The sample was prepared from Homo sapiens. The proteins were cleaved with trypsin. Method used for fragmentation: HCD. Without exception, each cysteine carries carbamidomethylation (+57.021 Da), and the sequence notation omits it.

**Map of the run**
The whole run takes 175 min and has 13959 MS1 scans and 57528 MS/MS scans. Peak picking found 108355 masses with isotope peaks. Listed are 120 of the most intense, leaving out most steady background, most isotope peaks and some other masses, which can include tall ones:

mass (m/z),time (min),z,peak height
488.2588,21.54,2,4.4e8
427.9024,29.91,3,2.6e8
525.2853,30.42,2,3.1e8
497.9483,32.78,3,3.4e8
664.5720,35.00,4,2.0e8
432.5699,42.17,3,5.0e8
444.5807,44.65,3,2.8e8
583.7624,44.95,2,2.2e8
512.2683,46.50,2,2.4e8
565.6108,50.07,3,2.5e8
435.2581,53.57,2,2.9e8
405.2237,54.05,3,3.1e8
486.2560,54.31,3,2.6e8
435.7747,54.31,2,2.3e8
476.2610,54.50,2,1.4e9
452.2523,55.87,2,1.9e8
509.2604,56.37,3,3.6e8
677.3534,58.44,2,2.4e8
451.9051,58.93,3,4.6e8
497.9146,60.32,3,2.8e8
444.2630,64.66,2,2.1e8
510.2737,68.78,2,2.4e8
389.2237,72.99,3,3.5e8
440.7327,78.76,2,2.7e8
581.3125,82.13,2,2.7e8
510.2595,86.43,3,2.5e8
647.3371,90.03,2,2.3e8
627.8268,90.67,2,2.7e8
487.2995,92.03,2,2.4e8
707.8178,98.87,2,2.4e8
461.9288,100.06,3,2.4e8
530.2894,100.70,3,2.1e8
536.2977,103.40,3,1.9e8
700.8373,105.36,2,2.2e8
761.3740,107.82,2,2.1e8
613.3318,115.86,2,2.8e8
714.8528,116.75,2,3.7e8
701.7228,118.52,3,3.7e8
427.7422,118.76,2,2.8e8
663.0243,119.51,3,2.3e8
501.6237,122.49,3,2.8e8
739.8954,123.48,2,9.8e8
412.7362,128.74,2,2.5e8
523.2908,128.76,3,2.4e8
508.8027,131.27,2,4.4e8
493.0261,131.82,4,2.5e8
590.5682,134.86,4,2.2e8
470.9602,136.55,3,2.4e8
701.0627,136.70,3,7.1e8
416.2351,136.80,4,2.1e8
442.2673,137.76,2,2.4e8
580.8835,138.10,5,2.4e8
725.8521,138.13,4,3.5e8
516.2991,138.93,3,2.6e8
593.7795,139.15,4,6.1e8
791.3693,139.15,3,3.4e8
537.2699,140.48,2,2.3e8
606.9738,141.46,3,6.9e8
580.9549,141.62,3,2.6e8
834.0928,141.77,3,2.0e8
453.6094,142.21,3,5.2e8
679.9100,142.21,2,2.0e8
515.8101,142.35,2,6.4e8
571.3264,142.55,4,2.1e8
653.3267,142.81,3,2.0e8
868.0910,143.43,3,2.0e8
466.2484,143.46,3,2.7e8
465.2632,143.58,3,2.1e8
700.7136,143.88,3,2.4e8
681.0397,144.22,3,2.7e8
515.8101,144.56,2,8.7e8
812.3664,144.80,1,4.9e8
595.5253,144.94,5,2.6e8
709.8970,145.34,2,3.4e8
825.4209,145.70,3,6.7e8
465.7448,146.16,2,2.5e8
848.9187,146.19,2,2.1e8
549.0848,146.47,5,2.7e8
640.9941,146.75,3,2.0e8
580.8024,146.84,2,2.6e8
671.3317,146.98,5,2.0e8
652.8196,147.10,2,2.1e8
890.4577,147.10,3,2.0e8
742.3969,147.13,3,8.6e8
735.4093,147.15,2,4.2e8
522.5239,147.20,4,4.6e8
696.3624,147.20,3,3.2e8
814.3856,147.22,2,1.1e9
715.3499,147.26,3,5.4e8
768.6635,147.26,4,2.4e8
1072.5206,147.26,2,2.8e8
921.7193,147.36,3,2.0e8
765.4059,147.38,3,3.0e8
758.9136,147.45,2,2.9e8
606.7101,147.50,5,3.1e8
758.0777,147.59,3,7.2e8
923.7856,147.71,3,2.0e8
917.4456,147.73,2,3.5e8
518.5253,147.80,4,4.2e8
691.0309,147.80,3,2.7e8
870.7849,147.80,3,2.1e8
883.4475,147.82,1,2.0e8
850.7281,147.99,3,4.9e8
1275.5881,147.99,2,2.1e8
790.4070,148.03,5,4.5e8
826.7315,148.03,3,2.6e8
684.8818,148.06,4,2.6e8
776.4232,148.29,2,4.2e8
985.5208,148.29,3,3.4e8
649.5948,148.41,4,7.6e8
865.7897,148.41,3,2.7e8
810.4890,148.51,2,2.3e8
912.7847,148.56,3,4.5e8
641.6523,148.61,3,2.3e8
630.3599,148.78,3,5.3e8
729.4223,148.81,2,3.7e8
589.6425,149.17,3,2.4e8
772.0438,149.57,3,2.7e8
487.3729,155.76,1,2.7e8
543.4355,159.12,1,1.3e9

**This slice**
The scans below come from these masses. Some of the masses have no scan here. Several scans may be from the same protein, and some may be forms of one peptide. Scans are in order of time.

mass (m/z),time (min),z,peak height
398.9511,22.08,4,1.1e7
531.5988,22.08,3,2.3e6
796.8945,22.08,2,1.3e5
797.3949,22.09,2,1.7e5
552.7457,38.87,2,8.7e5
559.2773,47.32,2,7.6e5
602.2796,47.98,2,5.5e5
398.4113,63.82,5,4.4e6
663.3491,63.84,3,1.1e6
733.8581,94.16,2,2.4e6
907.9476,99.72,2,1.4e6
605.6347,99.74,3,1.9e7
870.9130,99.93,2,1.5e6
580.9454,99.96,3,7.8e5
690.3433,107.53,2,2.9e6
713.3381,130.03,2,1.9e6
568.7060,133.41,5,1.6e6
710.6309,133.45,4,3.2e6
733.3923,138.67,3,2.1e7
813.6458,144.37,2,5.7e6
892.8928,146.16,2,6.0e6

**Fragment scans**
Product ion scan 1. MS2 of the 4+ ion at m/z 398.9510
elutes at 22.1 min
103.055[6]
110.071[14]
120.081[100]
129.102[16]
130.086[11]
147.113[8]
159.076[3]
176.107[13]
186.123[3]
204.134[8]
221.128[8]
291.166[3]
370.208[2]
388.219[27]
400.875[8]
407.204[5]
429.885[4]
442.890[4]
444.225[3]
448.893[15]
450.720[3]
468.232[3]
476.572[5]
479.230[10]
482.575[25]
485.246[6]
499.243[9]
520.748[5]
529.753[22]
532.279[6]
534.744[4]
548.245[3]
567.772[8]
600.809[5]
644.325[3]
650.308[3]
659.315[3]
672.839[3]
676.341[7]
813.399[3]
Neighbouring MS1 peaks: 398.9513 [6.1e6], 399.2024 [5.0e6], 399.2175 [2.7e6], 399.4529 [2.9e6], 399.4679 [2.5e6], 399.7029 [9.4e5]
Peptide matches:
* FTGSHKERFDPSGK | almost certain
Fragment matches:
103.055[6] (unassigned)
110.071[14] (imm H)
120.081[100] (imm F)
129.102[16] (y1-H2O)
130.086[11] (y1-NH3)
147.113[8] (y1)
159.076[3] (internal-TG)
176.107[13] (unassigned)
186.123[3] (y2-H2O)
204.134[8] (y2)
221.128[8] (a2)
291.166[3] (y3)
370.208[2] (y4-H2O)
388.219[27] (y4)
400.875[8] (y10+++)
407.204[5] (unassigned)
429.885[4] (y11+++)
442.890[4] (unassigned)
444.225[3] (unassigned)
448.893[15] (y12+++)
450.720[3] (unassigned)
468.232[3] (y8++)
476.572[5] (unassigned)
479.230[10] (unassigned)
482.575[25] (y13+++)
485.246[6] (unassigned)
499.243[9] (unassigned)
520.748[5] (unassigned)
529.753[22] (unassigned)
532.279[6] (y9++)
534.744[4] (unassigned)
548.245[3] (internal-ERFD)
567.772[8] (unassigned)
600.809[5] (y10++)
644.325[3] (y11++)
650.308[3] (y6)
659.315[3] (unassigned)
672.839[3] (y12++)
676.341[7] (unassigned)
813.399[3] (unassigned)

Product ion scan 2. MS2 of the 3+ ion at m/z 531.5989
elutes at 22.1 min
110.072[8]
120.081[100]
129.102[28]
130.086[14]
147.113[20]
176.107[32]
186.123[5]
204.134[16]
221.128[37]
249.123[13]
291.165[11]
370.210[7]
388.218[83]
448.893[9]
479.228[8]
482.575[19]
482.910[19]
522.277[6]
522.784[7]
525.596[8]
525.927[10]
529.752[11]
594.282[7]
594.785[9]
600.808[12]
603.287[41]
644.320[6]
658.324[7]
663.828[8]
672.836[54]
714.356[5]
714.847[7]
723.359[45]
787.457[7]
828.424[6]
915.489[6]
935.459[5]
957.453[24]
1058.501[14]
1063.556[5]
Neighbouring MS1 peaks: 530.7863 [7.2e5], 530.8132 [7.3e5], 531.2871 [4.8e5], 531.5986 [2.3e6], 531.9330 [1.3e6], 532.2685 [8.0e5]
Same neutral mass as scan 1, in a different charge state and at about the same time. Shared peaks include scan 1's y2, y3, y4, y10++, y11++, y12++, y12+++ and y13+++.
Peptide matches:
* FTGSHKERFDPSGK | almost certain
Fragment matches:
110.072[8] (imm H)
120.081[100] (imm F)
129.102[28] (y1-H2O)
130.086[14] (y1-NH3)
147.113[20] (y1)
176.107[32] (unassigned)
186.123[5] (y2-H2O)
204.134[16] (y2)
221.128[37] (a2)
249.123[13] (b2)
291.165[11] (y3)
370.210[7] (y4-H2O)
388.218[83] (y4)
448.893[9] (y12+++)
479.228[8] (unassigned)
482.575[19] (y13+++)
482.910[19] (y13+++ iso1)
522.277[6] (unassigned)
522.784[7] (unassigned)
525.596[8] (precursor-H2O+++)
525.927[10] (precursor-NH3+++)
529.752[11] (unassigned)
594.282[7] (b10-H2O++)
594.785[9] (b10-H2O++ iso1)
600.808[12] (y10++)
603.287[41] (b10++)
644.320[6] (y11++)
658.324[7] (b6)
663.828[8] (y12-H2O++)
672.836[54] (y12++)
714.356[5] (y13-H2O++)
714.847[7] (unassigned)
723.359[45] (y13++)
787.457[7] (unassigned)
828.424[6] (unassigned)
915.489[6] (unassigned)
935.459[5] (y8)
957.453[24] (unassigned)
1058.501[14] (unassigned)
1063.556[5] (y9)

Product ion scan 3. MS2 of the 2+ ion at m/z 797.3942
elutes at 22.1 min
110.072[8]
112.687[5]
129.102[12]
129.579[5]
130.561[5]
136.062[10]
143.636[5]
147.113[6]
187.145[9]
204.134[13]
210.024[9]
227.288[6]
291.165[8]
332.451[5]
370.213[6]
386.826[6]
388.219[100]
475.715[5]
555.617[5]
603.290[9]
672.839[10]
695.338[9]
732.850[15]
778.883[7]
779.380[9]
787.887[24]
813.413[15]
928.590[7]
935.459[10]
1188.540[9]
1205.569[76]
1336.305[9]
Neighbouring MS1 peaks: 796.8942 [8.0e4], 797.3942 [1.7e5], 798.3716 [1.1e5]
Peptide matches:
* FTGSHKERFDPSGK picked at isotope +1 | highly likely
Fragment matches:
110.072[8] (imm H)
112.687[5] (unassigned)
129.102[12] (y1-H2O)
129.579[5] (unassigned)
130.561[5] (unassigned)
136.062[10] (unassigned)
143.636[5] (unassigned)
147.113[6] (y1)
187.145[9] (unassigned)
204.134[13] (y2)
210.024[9] (unassigned)
227.288[6] (unassigned)
291.165[8] (y3)
332.451[5] (unassigned)
370.213[6] (y4-H2O)
386.826[6] (unassigned)
388.219[100] (y4)
475.715[5] (unassigned)
555.617[5] (unassigned)
603.290[9] (b10++)
672.839[10] (y12++)
695.338[9] (b12++)
732.850[15] (unassigned)
778.883[7] (unassigned)
779.380[9] (unassigned)
787.887[24] (precursor-H2O++)
813.413[15] (unassigned)
928.590[7] (unassigned)
935.459[10] (y8)
1188.540[9] (b10-NH3)
1205.569[76] (b10)
1336.305[9] (unassigned)

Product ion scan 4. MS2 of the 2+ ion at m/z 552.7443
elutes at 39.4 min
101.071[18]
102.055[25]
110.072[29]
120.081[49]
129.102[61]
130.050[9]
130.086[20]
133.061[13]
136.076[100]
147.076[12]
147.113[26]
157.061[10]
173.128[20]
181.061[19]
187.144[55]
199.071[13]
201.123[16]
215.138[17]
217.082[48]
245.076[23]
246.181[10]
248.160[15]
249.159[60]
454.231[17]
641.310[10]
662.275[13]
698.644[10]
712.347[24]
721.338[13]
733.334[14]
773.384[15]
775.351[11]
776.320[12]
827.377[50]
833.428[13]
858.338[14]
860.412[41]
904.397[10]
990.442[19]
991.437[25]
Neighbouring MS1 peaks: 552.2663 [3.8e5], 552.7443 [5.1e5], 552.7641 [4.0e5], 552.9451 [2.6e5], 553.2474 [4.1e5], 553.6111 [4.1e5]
Peptide matches:
* DESGYVSGYK | highly likely
Fragment matches:
101.071[18] (unassigned)
102.055[25] (imm E)
110.072[29] (unassigned)
120.081[49] (unassigned)
129.102[61] (y1-H2O)
130.050[9] (unassigned)
130.086[20] (y1-NH3)
133.061[13] (unassigned)
136.076[100] (imm Y)
147.076[12] (unassigned)
147.113[26] (y1)
157.061[10] (unassigned)
173.128[20] (unassigned)
181.061[19] (unassigned)
187.144[55] (unassigned)
199.071[13] (unassigned)
201.123[16] (unassigned)
215.138[17] (unassigned)
217.082[48] (a2)
245.076[23] (b2)
246.181[10] (unassigned)
248.160[15] (unassigned)
249.159[60] (unassigned)
454.231[17] (y4)
641.310[10] (unassigned)
662.275[13] (unassigned)
698.644[10] (unassigned)
712.347[24] (unassigned)
721.338[13] (unassigned)
733.334[14] (unassigned)
773.384[15] (y7)
775.351[11] (unassigned)
776.320[12] (unassigned)
827.377[50] (unassigned)
833.428[13] (unassigned)
858.338[14] (unassigned)
860.412[41] (y8)
904.397[10] (unassigned)
990.442[19] (unassigned)
991.437[25] (unassigned)

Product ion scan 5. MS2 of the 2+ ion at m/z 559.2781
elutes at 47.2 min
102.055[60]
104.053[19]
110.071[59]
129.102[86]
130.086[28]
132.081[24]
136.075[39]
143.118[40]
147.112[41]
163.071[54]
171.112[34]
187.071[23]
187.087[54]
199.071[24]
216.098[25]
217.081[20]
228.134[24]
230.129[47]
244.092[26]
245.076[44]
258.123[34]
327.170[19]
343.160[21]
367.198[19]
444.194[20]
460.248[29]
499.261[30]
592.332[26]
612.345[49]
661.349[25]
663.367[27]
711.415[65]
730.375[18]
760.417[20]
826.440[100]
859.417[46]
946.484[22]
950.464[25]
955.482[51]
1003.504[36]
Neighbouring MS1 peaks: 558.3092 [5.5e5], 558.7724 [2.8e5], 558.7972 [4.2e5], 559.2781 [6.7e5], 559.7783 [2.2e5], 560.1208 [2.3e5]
Peptide matches:
* AGRVDLVDESG | almost certain
Fragment matches:
102.055[60] (imm E)
104.053[19] (unassigned)
110.071[59] (unassigned)
129.102[86] (unassigned)
130.086[28] (unassigned)
132.081[24] (unassigned)
136.075[39] (unassigned)
143.118[40] (unassigned)
147.112[41] (unassigned)
163.071[54] (y2)
171.112[34] (unassigned)
187.071[23] (unassigned)
187.087[54] (unassigned)
199.071[24] (unassigned)
216.098[25] (unassigned)
217.081[20] (unassigned)
228.134[24] (unassigned)
230.129[47] (unassigned)
244.092[26] (unassigned)
245.076[44] (unassigned)
258.123[34] (unassigned)
327.170[19] (unassigned)
343.160[21] (unassigned)
367.198[19] (unassigned)
444.194[20] (unassigned)
460.248[29] (unassigned)
499.261[30] (b5)
592.332[26] (unassigned)
612.345[49] (b6)
661.349[25] (unassigned)
663.367[27] (unassigned)
711.415[65] (b7)
730.375[18] (unassigned)
760.417[20] (unassigned)
826.440[100] (b8)
859.417[46] (unassigned)
946.484[22] (unassigned)
950.464[25] (unassigned)
955.482[51] (b9)
1003.504[36] (unassigned)

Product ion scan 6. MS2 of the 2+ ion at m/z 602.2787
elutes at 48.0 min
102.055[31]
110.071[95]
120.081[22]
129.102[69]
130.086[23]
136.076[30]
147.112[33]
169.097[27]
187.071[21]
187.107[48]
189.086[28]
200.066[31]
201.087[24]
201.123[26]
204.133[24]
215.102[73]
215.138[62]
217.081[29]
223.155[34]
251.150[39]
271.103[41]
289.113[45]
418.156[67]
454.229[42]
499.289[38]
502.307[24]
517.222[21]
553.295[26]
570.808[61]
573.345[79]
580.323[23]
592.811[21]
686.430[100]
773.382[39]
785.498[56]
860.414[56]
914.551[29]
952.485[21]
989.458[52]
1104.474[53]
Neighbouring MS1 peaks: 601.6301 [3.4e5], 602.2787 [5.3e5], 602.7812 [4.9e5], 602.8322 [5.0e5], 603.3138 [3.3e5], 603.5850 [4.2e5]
Relative to scan 4, the neutral mass is about 99.07 Da heavier. Recurring here: that scan's y1, y4, y7 and y8.
Peptide matches:
* VDESGYVSGYK | almost certain
Fragment matches:
102.055[31] (imm E)
110.071[95] (unassigned)
120.081[22] (unassigned)
129.102[69] (y1-H2O)
130.086[23] (y1-NH3)
136.076[30] (imm Y)
147.112[33] (y1)
169.097[27] (unassigned)
187.071[21] (unassigned)
187.107[48] (a2)
189.086[28] (unassigned)
200.066[31] (unassigned)
201.087[24] (unassigned)
201.123[26] (unassigned)
204.133[24] (unassigned)
215.102[73] (b2)
215.138[62] (unassigned)
217.081[29] (unassigned)
223.155[34] (unassigned)
251.150[39] (unassigned)
271.103[41] (unassigned)
289.113[45] (unassigned)
418.156[67] (unassigned)
454.229[42] (y4)
499.289[38] (unassigned)
502.307[24] (unassigned)
517.222[21] (unassigned)
553.295[26] (y5)
570.808[61] (unassigned)
573.345[79] (unassigned)
580.323[23] (unassigned)
592.811[21] (unassigned)
686.430[100] (unassigned)
773.382[39] (y7)
785.498[56] (unassigned)
860.414[56] (y8)
914.551[29] (unassigned)
952.485[21] (unassigned)
989.458[52] (y9)
1104.474[53] (y10)

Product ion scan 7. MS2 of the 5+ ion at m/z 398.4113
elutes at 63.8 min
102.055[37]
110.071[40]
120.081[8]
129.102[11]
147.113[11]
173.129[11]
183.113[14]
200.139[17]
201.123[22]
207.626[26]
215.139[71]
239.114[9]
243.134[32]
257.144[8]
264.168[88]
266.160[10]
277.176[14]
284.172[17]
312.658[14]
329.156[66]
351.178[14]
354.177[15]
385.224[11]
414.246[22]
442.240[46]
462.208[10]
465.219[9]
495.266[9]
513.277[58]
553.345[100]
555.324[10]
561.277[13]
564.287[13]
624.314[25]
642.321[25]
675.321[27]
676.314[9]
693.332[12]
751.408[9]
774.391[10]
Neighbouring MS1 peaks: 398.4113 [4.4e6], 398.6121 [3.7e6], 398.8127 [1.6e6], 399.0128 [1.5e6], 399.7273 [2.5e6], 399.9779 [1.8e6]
Peptide matches:
* GDRILEVNHVNVEGATHK | highly likely
Fragment matches:
102.055[37] (imm E)
110.071[40] (imm H)
120.081[8] (unassigned)
129.102[11] (y1-H2O)
147.113[11] (y1)
173.129[11] (unassigned)
183.113[14] (unassigned)
200.139[17] (unassigned)
201.123[22] (unassigned)
207.626[26] (unassigned)
215.139[71] (unassigned)
239.114[9] (unassigned)
243.134[32] (unassigned)
257.144[8] (y5++)
264.168[88] (unassigned)
266.160[10] (y2-H2O)
277.176[14] (unassigned)
284.172[17] (y2)
312.658[14] (y6-H2O++)
329.156[66] (b3)
351.178[14] (internal-VNH)
354.177[15] (unassigned)
385.224[11] (unassigned)
414.246[22] (a4)
442.240[46] (b4)
462.208[10] (unassigned)
465.219[9] (internal-NHVN)
495.266[9] (y5-H2O)
513.277[58] (y5)
553.345[100] (unassigned)
555.324[10] (b5)
561.277[13] (unassigned)
564.287[13] (unassigned)
624.314[25] (y6-H2O)
642.321[25] (y6)
675.321[27] (unassigned)
676.314[9] (unassigned)
693.332[12] (unassigned)
751.408[9] (unassigned)
774.391[10] (unassigned)

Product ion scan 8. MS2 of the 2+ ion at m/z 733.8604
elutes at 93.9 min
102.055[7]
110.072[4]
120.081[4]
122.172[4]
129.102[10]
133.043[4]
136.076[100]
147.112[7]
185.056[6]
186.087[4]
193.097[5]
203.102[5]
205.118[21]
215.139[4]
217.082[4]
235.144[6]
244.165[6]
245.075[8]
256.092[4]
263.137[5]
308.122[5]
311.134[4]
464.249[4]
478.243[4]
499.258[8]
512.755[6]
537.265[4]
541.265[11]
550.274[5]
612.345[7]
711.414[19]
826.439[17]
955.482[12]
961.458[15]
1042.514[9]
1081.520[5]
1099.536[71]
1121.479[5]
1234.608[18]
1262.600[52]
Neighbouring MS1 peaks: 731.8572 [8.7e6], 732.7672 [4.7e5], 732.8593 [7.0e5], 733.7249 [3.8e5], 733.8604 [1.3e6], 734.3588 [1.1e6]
Compared with scan 5, the neutral mass is about 349.16 Da heavier. The peaks in common include that scan's b5, b6, b7, b8 and b9.
Peptide matches:
* AGRVDLVDESGYVS | almost certain
Fragment matches:
102.055[7] (imm E)
110.072[4] (unassigned)
120.081[4] (unassigned)
122.172[4] (unassigned)
129.102[10] (unassigned)
133.043[4] (unassigned)
136.076[100] (imm Y)
147.112[7] (unassigned)
185.056[6] (unassigned)
186.087[4] (unassigned)
193.097[5] (unassigned)
203.102[5] (unassigned)
205.118[21] (y2)
215.139[4] (unassigned)
217.082[4] (internal-ES)
235.144[6] (internal-YV-CO)
244.165[6] (unassigned)
245.075[8] (internal-DE)
256.092[4] (unassigned)
263.137[5] (internal-YV)
308.122[5] (internal-SGY)
311.134[4] (unassigned)
464.249[4] (unassigned)
478.243[4] (b9++)
499.258[8] (b5)
512.755[6] (b10-H2O++)
537.265[4] (unassigned)
541.265[11] (b11-H2O++)
550.274[5] (b11++)
612.345[7] (b6)
711.414[19] (b7)
826.439[17] (b8)
955.482[12] (b9)
961.458[15] (unassigned)
1042.514[9] (b10)
1081.520[5] (b11-H2O)
1099.536[71] (b11)
1121.479[5] (unassigned)
1234.608[18] (a12)
1262.600[52] (b12)

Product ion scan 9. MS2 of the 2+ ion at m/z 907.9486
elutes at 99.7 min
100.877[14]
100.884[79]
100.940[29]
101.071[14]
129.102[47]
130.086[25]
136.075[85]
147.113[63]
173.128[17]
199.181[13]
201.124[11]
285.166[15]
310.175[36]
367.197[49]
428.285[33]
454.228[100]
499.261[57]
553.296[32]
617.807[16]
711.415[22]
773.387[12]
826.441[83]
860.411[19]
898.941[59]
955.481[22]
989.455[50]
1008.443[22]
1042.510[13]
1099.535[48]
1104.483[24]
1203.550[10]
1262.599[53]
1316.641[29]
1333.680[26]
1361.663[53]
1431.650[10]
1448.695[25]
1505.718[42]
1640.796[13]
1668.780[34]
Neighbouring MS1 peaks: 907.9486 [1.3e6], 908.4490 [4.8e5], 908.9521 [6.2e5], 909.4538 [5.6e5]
Compared with scan 8, the neutral mass is about 348.18 Da heavier. Shared peaks include scan 8's b5, b7, b8, b9, b10, b11 and b12. Moved by the same mass: that scan's y2 to 553.296 (y5 here).
Peptide matches:
* AGRVDLVDESGYVSGYK | almost certain
Fragment matches:
100.877[14] (unassigned)
100.884[79] (unassigned)
100.940[29] (unassigned)
101.071[14] (a2)
129.102[47] (y1-H2O)
130.086[25] (y1-NH3)
136.075[85] (imm Y)
147.113[63] (y1)
173.128[17] (unassigned)
199.181[13] (unassigned)
201.124[11] (unassigned)
285.166[15] (b3)
310.175[36] (y2)
367.197[49] (y3)
428.285[33] (unassigned)
454.228[100] (y4)
499.261[57] (b5)
553.296[32] (y5)
617.807[16] (unassigned)
711.415[22] (b7)
773.387[12] (y7)
826.441[83] (b8)
860.411[19] (y8)
898.941[59] (precursor-H2O++)
955.481[22] (b9)
989.455[50] (y9)
1008.443[22] (unassigned)
1042.510[13] (b10)
1099.535[48] (b11)
1104.483[24] (y10)
1203.550[10] (y11)
1262.599[53] (b12)
1316.641[29] (y12)
1333.680[26] (unassigned)
1361.663[53] (b13)
1431.650[10] (y13)
1448.695[25] (b14)
1505.718[42] (b15)
1640.796[13] (a16)
1668.780[34] (b16)

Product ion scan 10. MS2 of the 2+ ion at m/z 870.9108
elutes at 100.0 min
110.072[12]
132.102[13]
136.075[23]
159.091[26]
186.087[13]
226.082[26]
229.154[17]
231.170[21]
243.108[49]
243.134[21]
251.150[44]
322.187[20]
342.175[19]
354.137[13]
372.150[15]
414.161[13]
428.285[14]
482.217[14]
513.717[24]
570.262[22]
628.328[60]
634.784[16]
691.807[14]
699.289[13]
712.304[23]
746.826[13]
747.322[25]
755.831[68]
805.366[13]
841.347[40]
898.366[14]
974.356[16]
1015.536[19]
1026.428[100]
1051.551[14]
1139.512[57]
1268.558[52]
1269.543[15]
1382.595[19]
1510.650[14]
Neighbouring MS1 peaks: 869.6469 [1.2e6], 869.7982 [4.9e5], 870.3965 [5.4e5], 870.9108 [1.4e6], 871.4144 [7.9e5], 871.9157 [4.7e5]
Peptide matches:
* LHACTEEGQLENQVI | almost certain
Fragment matches:
110.072[12] (imm H)
132.102[13] (y1)
136.075[23] (unassigned)
159.091[26] (unassigned)
186.087[13] (internal-GQ)
226.082[26] (unassigned)
229.154[17] (unassigned)
231.170[21] (y2)
243.108[49] (internal-NQ)
243.134[21] (internal-LE)
251.150[44] (b2)
322.187[20] (b3)
342.175[19] (internal-NQV)
354.137[13] (internal-ENQ-H2O)
372.150[15] (internal-ENQ)
414.161[13] (unassigned)
428.285[14] (unassigned)
482.217[14] (b4)
513.717[24] (b9++)
570.262[22] (b10++)
628.328[60] (unassigned)
634.784[16] (b11++)
691.807[14] (b12++)
699.289[13] (unassigned)
712.304[23] (b6)
746.826[13] (b13-H2O++)
747.322[25] (b13-NH3++)
755.831[68] (b13++)
805.366[13] (b14++)
841.347[40] (b7)
898.366[14] (b8)
974.356[16] (unassigned)
1015.536[19] (unassigned)
1026.428[100] (b9)
1051.551[14] (unassigned)
1139.512[57] (b10)
1268.558[52] (b11)
1269.543[15] (unassigned)
1382.595[19] (b12)
1510.650[14] (b13)

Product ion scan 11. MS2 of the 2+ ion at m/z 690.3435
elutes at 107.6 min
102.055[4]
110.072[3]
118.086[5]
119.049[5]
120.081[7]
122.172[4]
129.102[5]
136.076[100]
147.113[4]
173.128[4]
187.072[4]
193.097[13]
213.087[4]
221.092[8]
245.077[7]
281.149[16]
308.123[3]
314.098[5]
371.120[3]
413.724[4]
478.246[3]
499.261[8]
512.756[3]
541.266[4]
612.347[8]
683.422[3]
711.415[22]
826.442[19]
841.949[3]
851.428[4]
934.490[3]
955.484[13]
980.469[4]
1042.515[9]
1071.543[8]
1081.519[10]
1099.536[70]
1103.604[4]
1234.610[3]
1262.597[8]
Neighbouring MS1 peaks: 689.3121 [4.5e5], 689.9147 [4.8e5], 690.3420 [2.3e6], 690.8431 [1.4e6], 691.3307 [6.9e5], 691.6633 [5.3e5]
Relative to scan 8, the neutral mass is about 87.03 Da lighter. Recurring here: that scan's b6, b7, b8, b9, b9++, b10, b11 and b12. Moved by the same mass: that scan's y2 to 118.086 (y1 here).
Peptide matches:
* AGRVDLVDESGYV | almost certain
Fragment matches:
102.055[4] (imm E)
110.072[3] (unassigned)
118.086[5] (y1)
119.049[5] (unassigned)
120.081[7] (unassigned)
122.172[4] (unassigned)
129.102[5] (unassigned)
136.076[100] (imm Y)
147.113[4] (unassigned)
173.128[4] (unassigned)
187.072[4] (unassigned)
193.097[13] (internal-GY-CO)
213.087[4] (unassigned)
221.092[8] (internal-GY)
245.077[7] (internal-DE)
281.149[16] (y2)
308.123[3] (internal-SGY)
314.098[5] (unassigned)
371.120[3] (unassigned)
413.724[4] (b8++)
478.246[3] (b9++)
499.261[8] (b5)
512.756[3] (b10-H2O++)
541.266[4] (b11-H2O++)
612.347[8] (b6)
683.422[3] (a7)
711.415[22] (b7)
826.442[19] (b8)
841.949[3] (unassigned)
851.428[4] (unassigned)
934.490[3] (unassigned)
955.484[13] (b9)
980.469[4] (unassigned)
1042.515[9] (b10)
1071.543[8] (a11)
1081.519[10] (b11-H2O)
1099.536[70] (b11)
1103.604[4] (unassigned)
1234.610[3] (a12)
1262.597[8] (b12)

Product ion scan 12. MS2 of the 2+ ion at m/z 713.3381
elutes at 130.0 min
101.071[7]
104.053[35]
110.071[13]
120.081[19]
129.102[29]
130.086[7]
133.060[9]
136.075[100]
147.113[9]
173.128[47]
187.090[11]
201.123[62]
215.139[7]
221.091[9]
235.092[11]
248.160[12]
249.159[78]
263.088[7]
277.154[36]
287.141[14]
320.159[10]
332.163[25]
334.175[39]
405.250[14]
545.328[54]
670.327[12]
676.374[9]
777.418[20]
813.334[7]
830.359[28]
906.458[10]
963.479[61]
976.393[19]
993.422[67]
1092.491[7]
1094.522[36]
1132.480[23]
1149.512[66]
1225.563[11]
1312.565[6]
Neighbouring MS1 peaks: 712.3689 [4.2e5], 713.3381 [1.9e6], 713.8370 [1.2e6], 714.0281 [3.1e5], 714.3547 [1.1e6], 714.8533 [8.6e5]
Peptide matches:
* LYGVYCFRAYN | highly likely
Fragment matches:
101.071[7] (unassigned)
104.053[35] (unassigned)
110.071[13] (unassigned)
120.081[19] (imm F)
129.102[29] (unassigned)
130.086[7] (unassigned)
133.060[9] (y1)
136.075[100] (imm Y)
147.113[9] (unassigned)
173.128[47] (unassigned)
187.090[11] (unassigned)
201.123[62] (unassigned)
215.139[7] (unassigned)
221.091[9] (internal-YG)
235.092[11] (unassigned)
248.160[12] (unassigned)
249.159[78] (a2)
263.088[7] (unassigned)
277.154[36] (b2)
287.141[14] (unassigned)
320.159[10] (internal-YGV)
332.163[25] (unassigned)
334.175[39] (b3)
405.250[14] (unassigned)
545.328[54] (unassigned)
670.327[12] (y5)
676.374[9] (unassigned)
777.418[20] (unassigned)
813.334[7] (y6-NH3)
830.359[28] (y6)
906.458[10] (unassigned)
963.479[61] (unassigned)
976.393[19] (y7-NH3)
993.422[67] (y7)
1092.491[7] (y8)
1094.522[36] (unassigned)
1132.480[23] (y9-NH3)
1149.512[66] (y9)
1225.563[11] (unassigned)
1312.565[6] (y10)

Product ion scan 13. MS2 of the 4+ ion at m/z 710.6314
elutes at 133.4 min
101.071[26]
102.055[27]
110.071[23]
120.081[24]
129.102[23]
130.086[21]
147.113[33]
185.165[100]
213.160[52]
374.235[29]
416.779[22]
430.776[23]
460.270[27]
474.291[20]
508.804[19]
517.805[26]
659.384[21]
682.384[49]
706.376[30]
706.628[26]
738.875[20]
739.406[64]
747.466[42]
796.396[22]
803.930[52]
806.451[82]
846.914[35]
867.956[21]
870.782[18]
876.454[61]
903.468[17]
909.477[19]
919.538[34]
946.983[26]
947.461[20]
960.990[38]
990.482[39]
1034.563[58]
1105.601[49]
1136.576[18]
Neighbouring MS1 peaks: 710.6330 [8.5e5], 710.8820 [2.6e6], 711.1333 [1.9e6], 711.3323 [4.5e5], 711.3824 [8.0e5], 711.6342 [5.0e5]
Peptide matches:
* LVIQRHLSSLTDNEQADIFERVQK | almost certain
Fragment matches:
101.071[26] (imm Q)
102.055[27] (imm E)
110.071[23] (imm H)
120.081[24] (imm F)
129.102[23] (y1-H2O)
130.086[21] (y1-NH3)
147.113[33] (y1)
185.165[100] (a2)
213.160[52] (b2)
374.235[29] (y3)
416.779[22] (unassigned)
430.776[23] (b7++)
460.270[27] (y7++)
474.291[20] (b8++)
508.804[19] (b9-H2O++)
517.805[26] (b9++)
659.384[21] (y5)
682.384[49] (b12++)
706.376[30] (precursor-NH3++++)
706.628[26] (precursor-NH3++++ iso1)
738.875[20] (y12++)
739.406[64] (b13++)
747.466[42] (b6)
796.396[22] (y13++)
803.930[52] (b14++)
806.451[82] (y6)
846.914[35] (y14++)
867.956[21] (b15++)
870.782[18] (unassigned)
876.454[61] (y22+++)
903.468[17] (b16++)
909.477[19] (y23+++)
919.538[34] (y7)
946.983[26] (y16++)
947.461[20] (unassigned)
960.990[38] (b17++)
990.482[39] (y17++)
1034.563[58] (y8)
1105.601[49] (y9)
1136.576[18] (unassigned)

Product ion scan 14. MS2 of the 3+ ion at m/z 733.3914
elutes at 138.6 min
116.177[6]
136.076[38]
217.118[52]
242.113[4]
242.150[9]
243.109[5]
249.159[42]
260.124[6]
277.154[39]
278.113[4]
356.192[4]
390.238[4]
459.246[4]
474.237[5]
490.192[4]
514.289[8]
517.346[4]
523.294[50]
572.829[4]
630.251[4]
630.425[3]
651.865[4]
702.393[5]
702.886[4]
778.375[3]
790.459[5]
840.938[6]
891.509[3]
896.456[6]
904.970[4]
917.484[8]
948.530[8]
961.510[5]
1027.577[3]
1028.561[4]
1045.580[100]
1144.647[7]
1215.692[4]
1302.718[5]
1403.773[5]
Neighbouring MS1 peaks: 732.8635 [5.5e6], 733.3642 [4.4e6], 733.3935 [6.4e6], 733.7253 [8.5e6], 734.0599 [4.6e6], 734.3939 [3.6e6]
Peptide matches:
* LYIQNYTSAVPGTCLTIRK | almost certain
Fragment matches:
116.177[6] (unassigned)
136.076[38] (imm Y)
217.118[52] (unassigned)
242.113[4] (internal-TSA-H2O)
242.150[9] (internal-IQ)
243.109[5] (internal-QN)
249.159[42] (a2)
260.124[6] (internal-TSA)
277.154[39] (b2)
278.113[4] (internal-NY)
356.192[4] (internal-IQN)
390.238[4] (b3)
459.246[4] (unassigned)
474.237[5] (unassigned)
490.192[4] (unassigned)
514.289[8] (y9-H2O++)
517.346[4] (y4)
523.294[50] (y9++)
572.829[4] (y10++)
630.251[4] (unassigned)
630.425[3] (y5)
651.865[4] (y12++)
702.393[5] (y13++)
702.886[4] (unassigned)
778.375[3] (b6-NH3)
790.459[5] (y6)
840.938[6] (y15++)
891.509[3] (y7)
896.456[6] (b7)
904.970[4] (y16++)
917.484[8] (unassigned)
948.530[8] (y8)
961.510[5] (y17++)
1027.577[3] (y9-H2O)
1028.561[4] (y9-NH3)
1045.580[100] (y9)
1144.647[7] (y10)
1215.692[4] (y11)
1302.718[5] (y12)
1403.773[5] (y13)

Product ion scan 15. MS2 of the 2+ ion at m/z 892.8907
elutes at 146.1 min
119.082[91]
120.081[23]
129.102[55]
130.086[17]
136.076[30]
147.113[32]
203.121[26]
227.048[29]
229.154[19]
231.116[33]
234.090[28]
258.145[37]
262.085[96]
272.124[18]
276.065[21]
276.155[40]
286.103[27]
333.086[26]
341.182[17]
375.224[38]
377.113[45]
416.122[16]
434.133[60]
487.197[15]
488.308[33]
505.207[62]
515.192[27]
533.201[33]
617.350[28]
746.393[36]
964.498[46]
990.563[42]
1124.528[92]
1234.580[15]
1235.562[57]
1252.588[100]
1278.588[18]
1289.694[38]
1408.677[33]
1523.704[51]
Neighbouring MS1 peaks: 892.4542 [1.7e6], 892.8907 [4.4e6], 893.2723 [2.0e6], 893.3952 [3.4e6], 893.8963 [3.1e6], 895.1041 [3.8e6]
Peptide matches:
* TCDGVQCAFEELVEK | almost certain
Fragment matches:
119.082[91] (unassigned)
120.081[23] (imm F)
129.102[55] (y1-H2O)
130.086[17] (y1-NH3)
136.076[30] (unassigned)
147.113[32] (y1)
203.121[26] (unassigned)
227.048[29] (unassigned)
229.154[19] (unassigned)
231.116[33] (unassigned)
234.090[28] (a2)
258.145[37] (y2-H2O)
262.085[96] (b2)
272.124[18] (internal-DGV)
276.065[21] (internal-CD)
276.155[40] (y2)
286.103[27] (unassigned)
333.086[26] (internal-CDG)
341.182[17] (unassigned)
375.224[38] (y3)
377.113[45] (b3)
416.122[16] (b4-H2O)
434.133[60] (b4)
487.197[15] (unassigned)
488.308[33] (y4)
505.207[62] (a5)
515.192[27] (b5-H2O)
533.201[33] (b5)
617.350[28] (y5)
746.393[36] (y6)
964.498[46] (y8)
990.563[42] (unassigned)
1124.528[92] (y9)
1234.580[15] (y10-H2O)
1235.562[57] (y10-NH3)
1252.588[100] (y10)
1278.588[18] (unassigned)
1289.694[38] (unassigned)
1408.677[33] (y12)
1523.704[51] (y13)

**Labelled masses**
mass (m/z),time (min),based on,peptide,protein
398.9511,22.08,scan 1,FTGSHKERFDPSGK,TPPP
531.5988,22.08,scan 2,FTGSHKERFDPSGK,TPPP
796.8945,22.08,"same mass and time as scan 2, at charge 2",FTGSHKERFDPSGK,TPPP
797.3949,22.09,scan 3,FTGSHKERFDPSGK picked at isotope +1,TPPP
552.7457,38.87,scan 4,DESGYVSGYK,TPPP
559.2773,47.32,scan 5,AGRVDLVDESG,TPPP
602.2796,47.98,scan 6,VDESGYVSGYK,TPPP
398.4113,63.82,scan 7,GDRILEVNHVNVEGATHK,SNX27
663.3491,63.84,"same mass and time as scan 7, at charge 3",GDRILEVNHVNVEGATHK,SNX27
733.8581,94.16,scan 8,AGRVDLVDESGYVS,TPPP
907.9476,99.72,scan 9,AGRVDLVDESGYVSGYK,TPPP
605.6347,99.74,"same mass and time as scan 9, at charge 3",AGRVDLVDESGYVSGYK,TPPP
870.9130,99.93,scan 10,LHACTEEGQLENQVI,SNX27
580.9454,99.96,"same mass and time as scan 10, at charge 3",LHACTEEGQLENQVI,SNX27
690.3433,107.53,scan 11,AGRVDLVDESGYV,TPPP
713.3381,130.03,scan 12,LYGVYCFRAYN,HAPLN1
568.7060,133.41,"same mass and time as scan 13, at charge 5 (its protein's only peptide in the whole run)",LVIQRHLSSLTDNEQADIFERVQK,TBC1D4 (rests on one peptide)
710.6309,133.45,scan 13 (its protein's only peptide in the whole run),LVIQRHLSSLTDNEQADIFERVQK,TBC1D4 (rests on one peptide)
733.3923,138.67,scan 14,LYIQNYTSAVPGTCLTIRK,SNX27
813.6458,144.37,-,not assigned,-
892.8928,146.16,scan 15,TCDGVQCAFEELVEK,RAB18

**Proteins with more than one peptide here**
- Scans 1, 2, 3, 4, 5, 6, 8, 9 and 11: 7 peptides of Tubulin polymerization-promoting protein (TPPP, O94811). These scans cover residues 172-185 and 190-206 of its 219 residues.
- Scans 7, 10 and 14: 3 peptides of Sorting nexin-27 (SNX27, Q96L92). These scans cover residues 98-115, 341-359 and 453-467 of its 541 residues.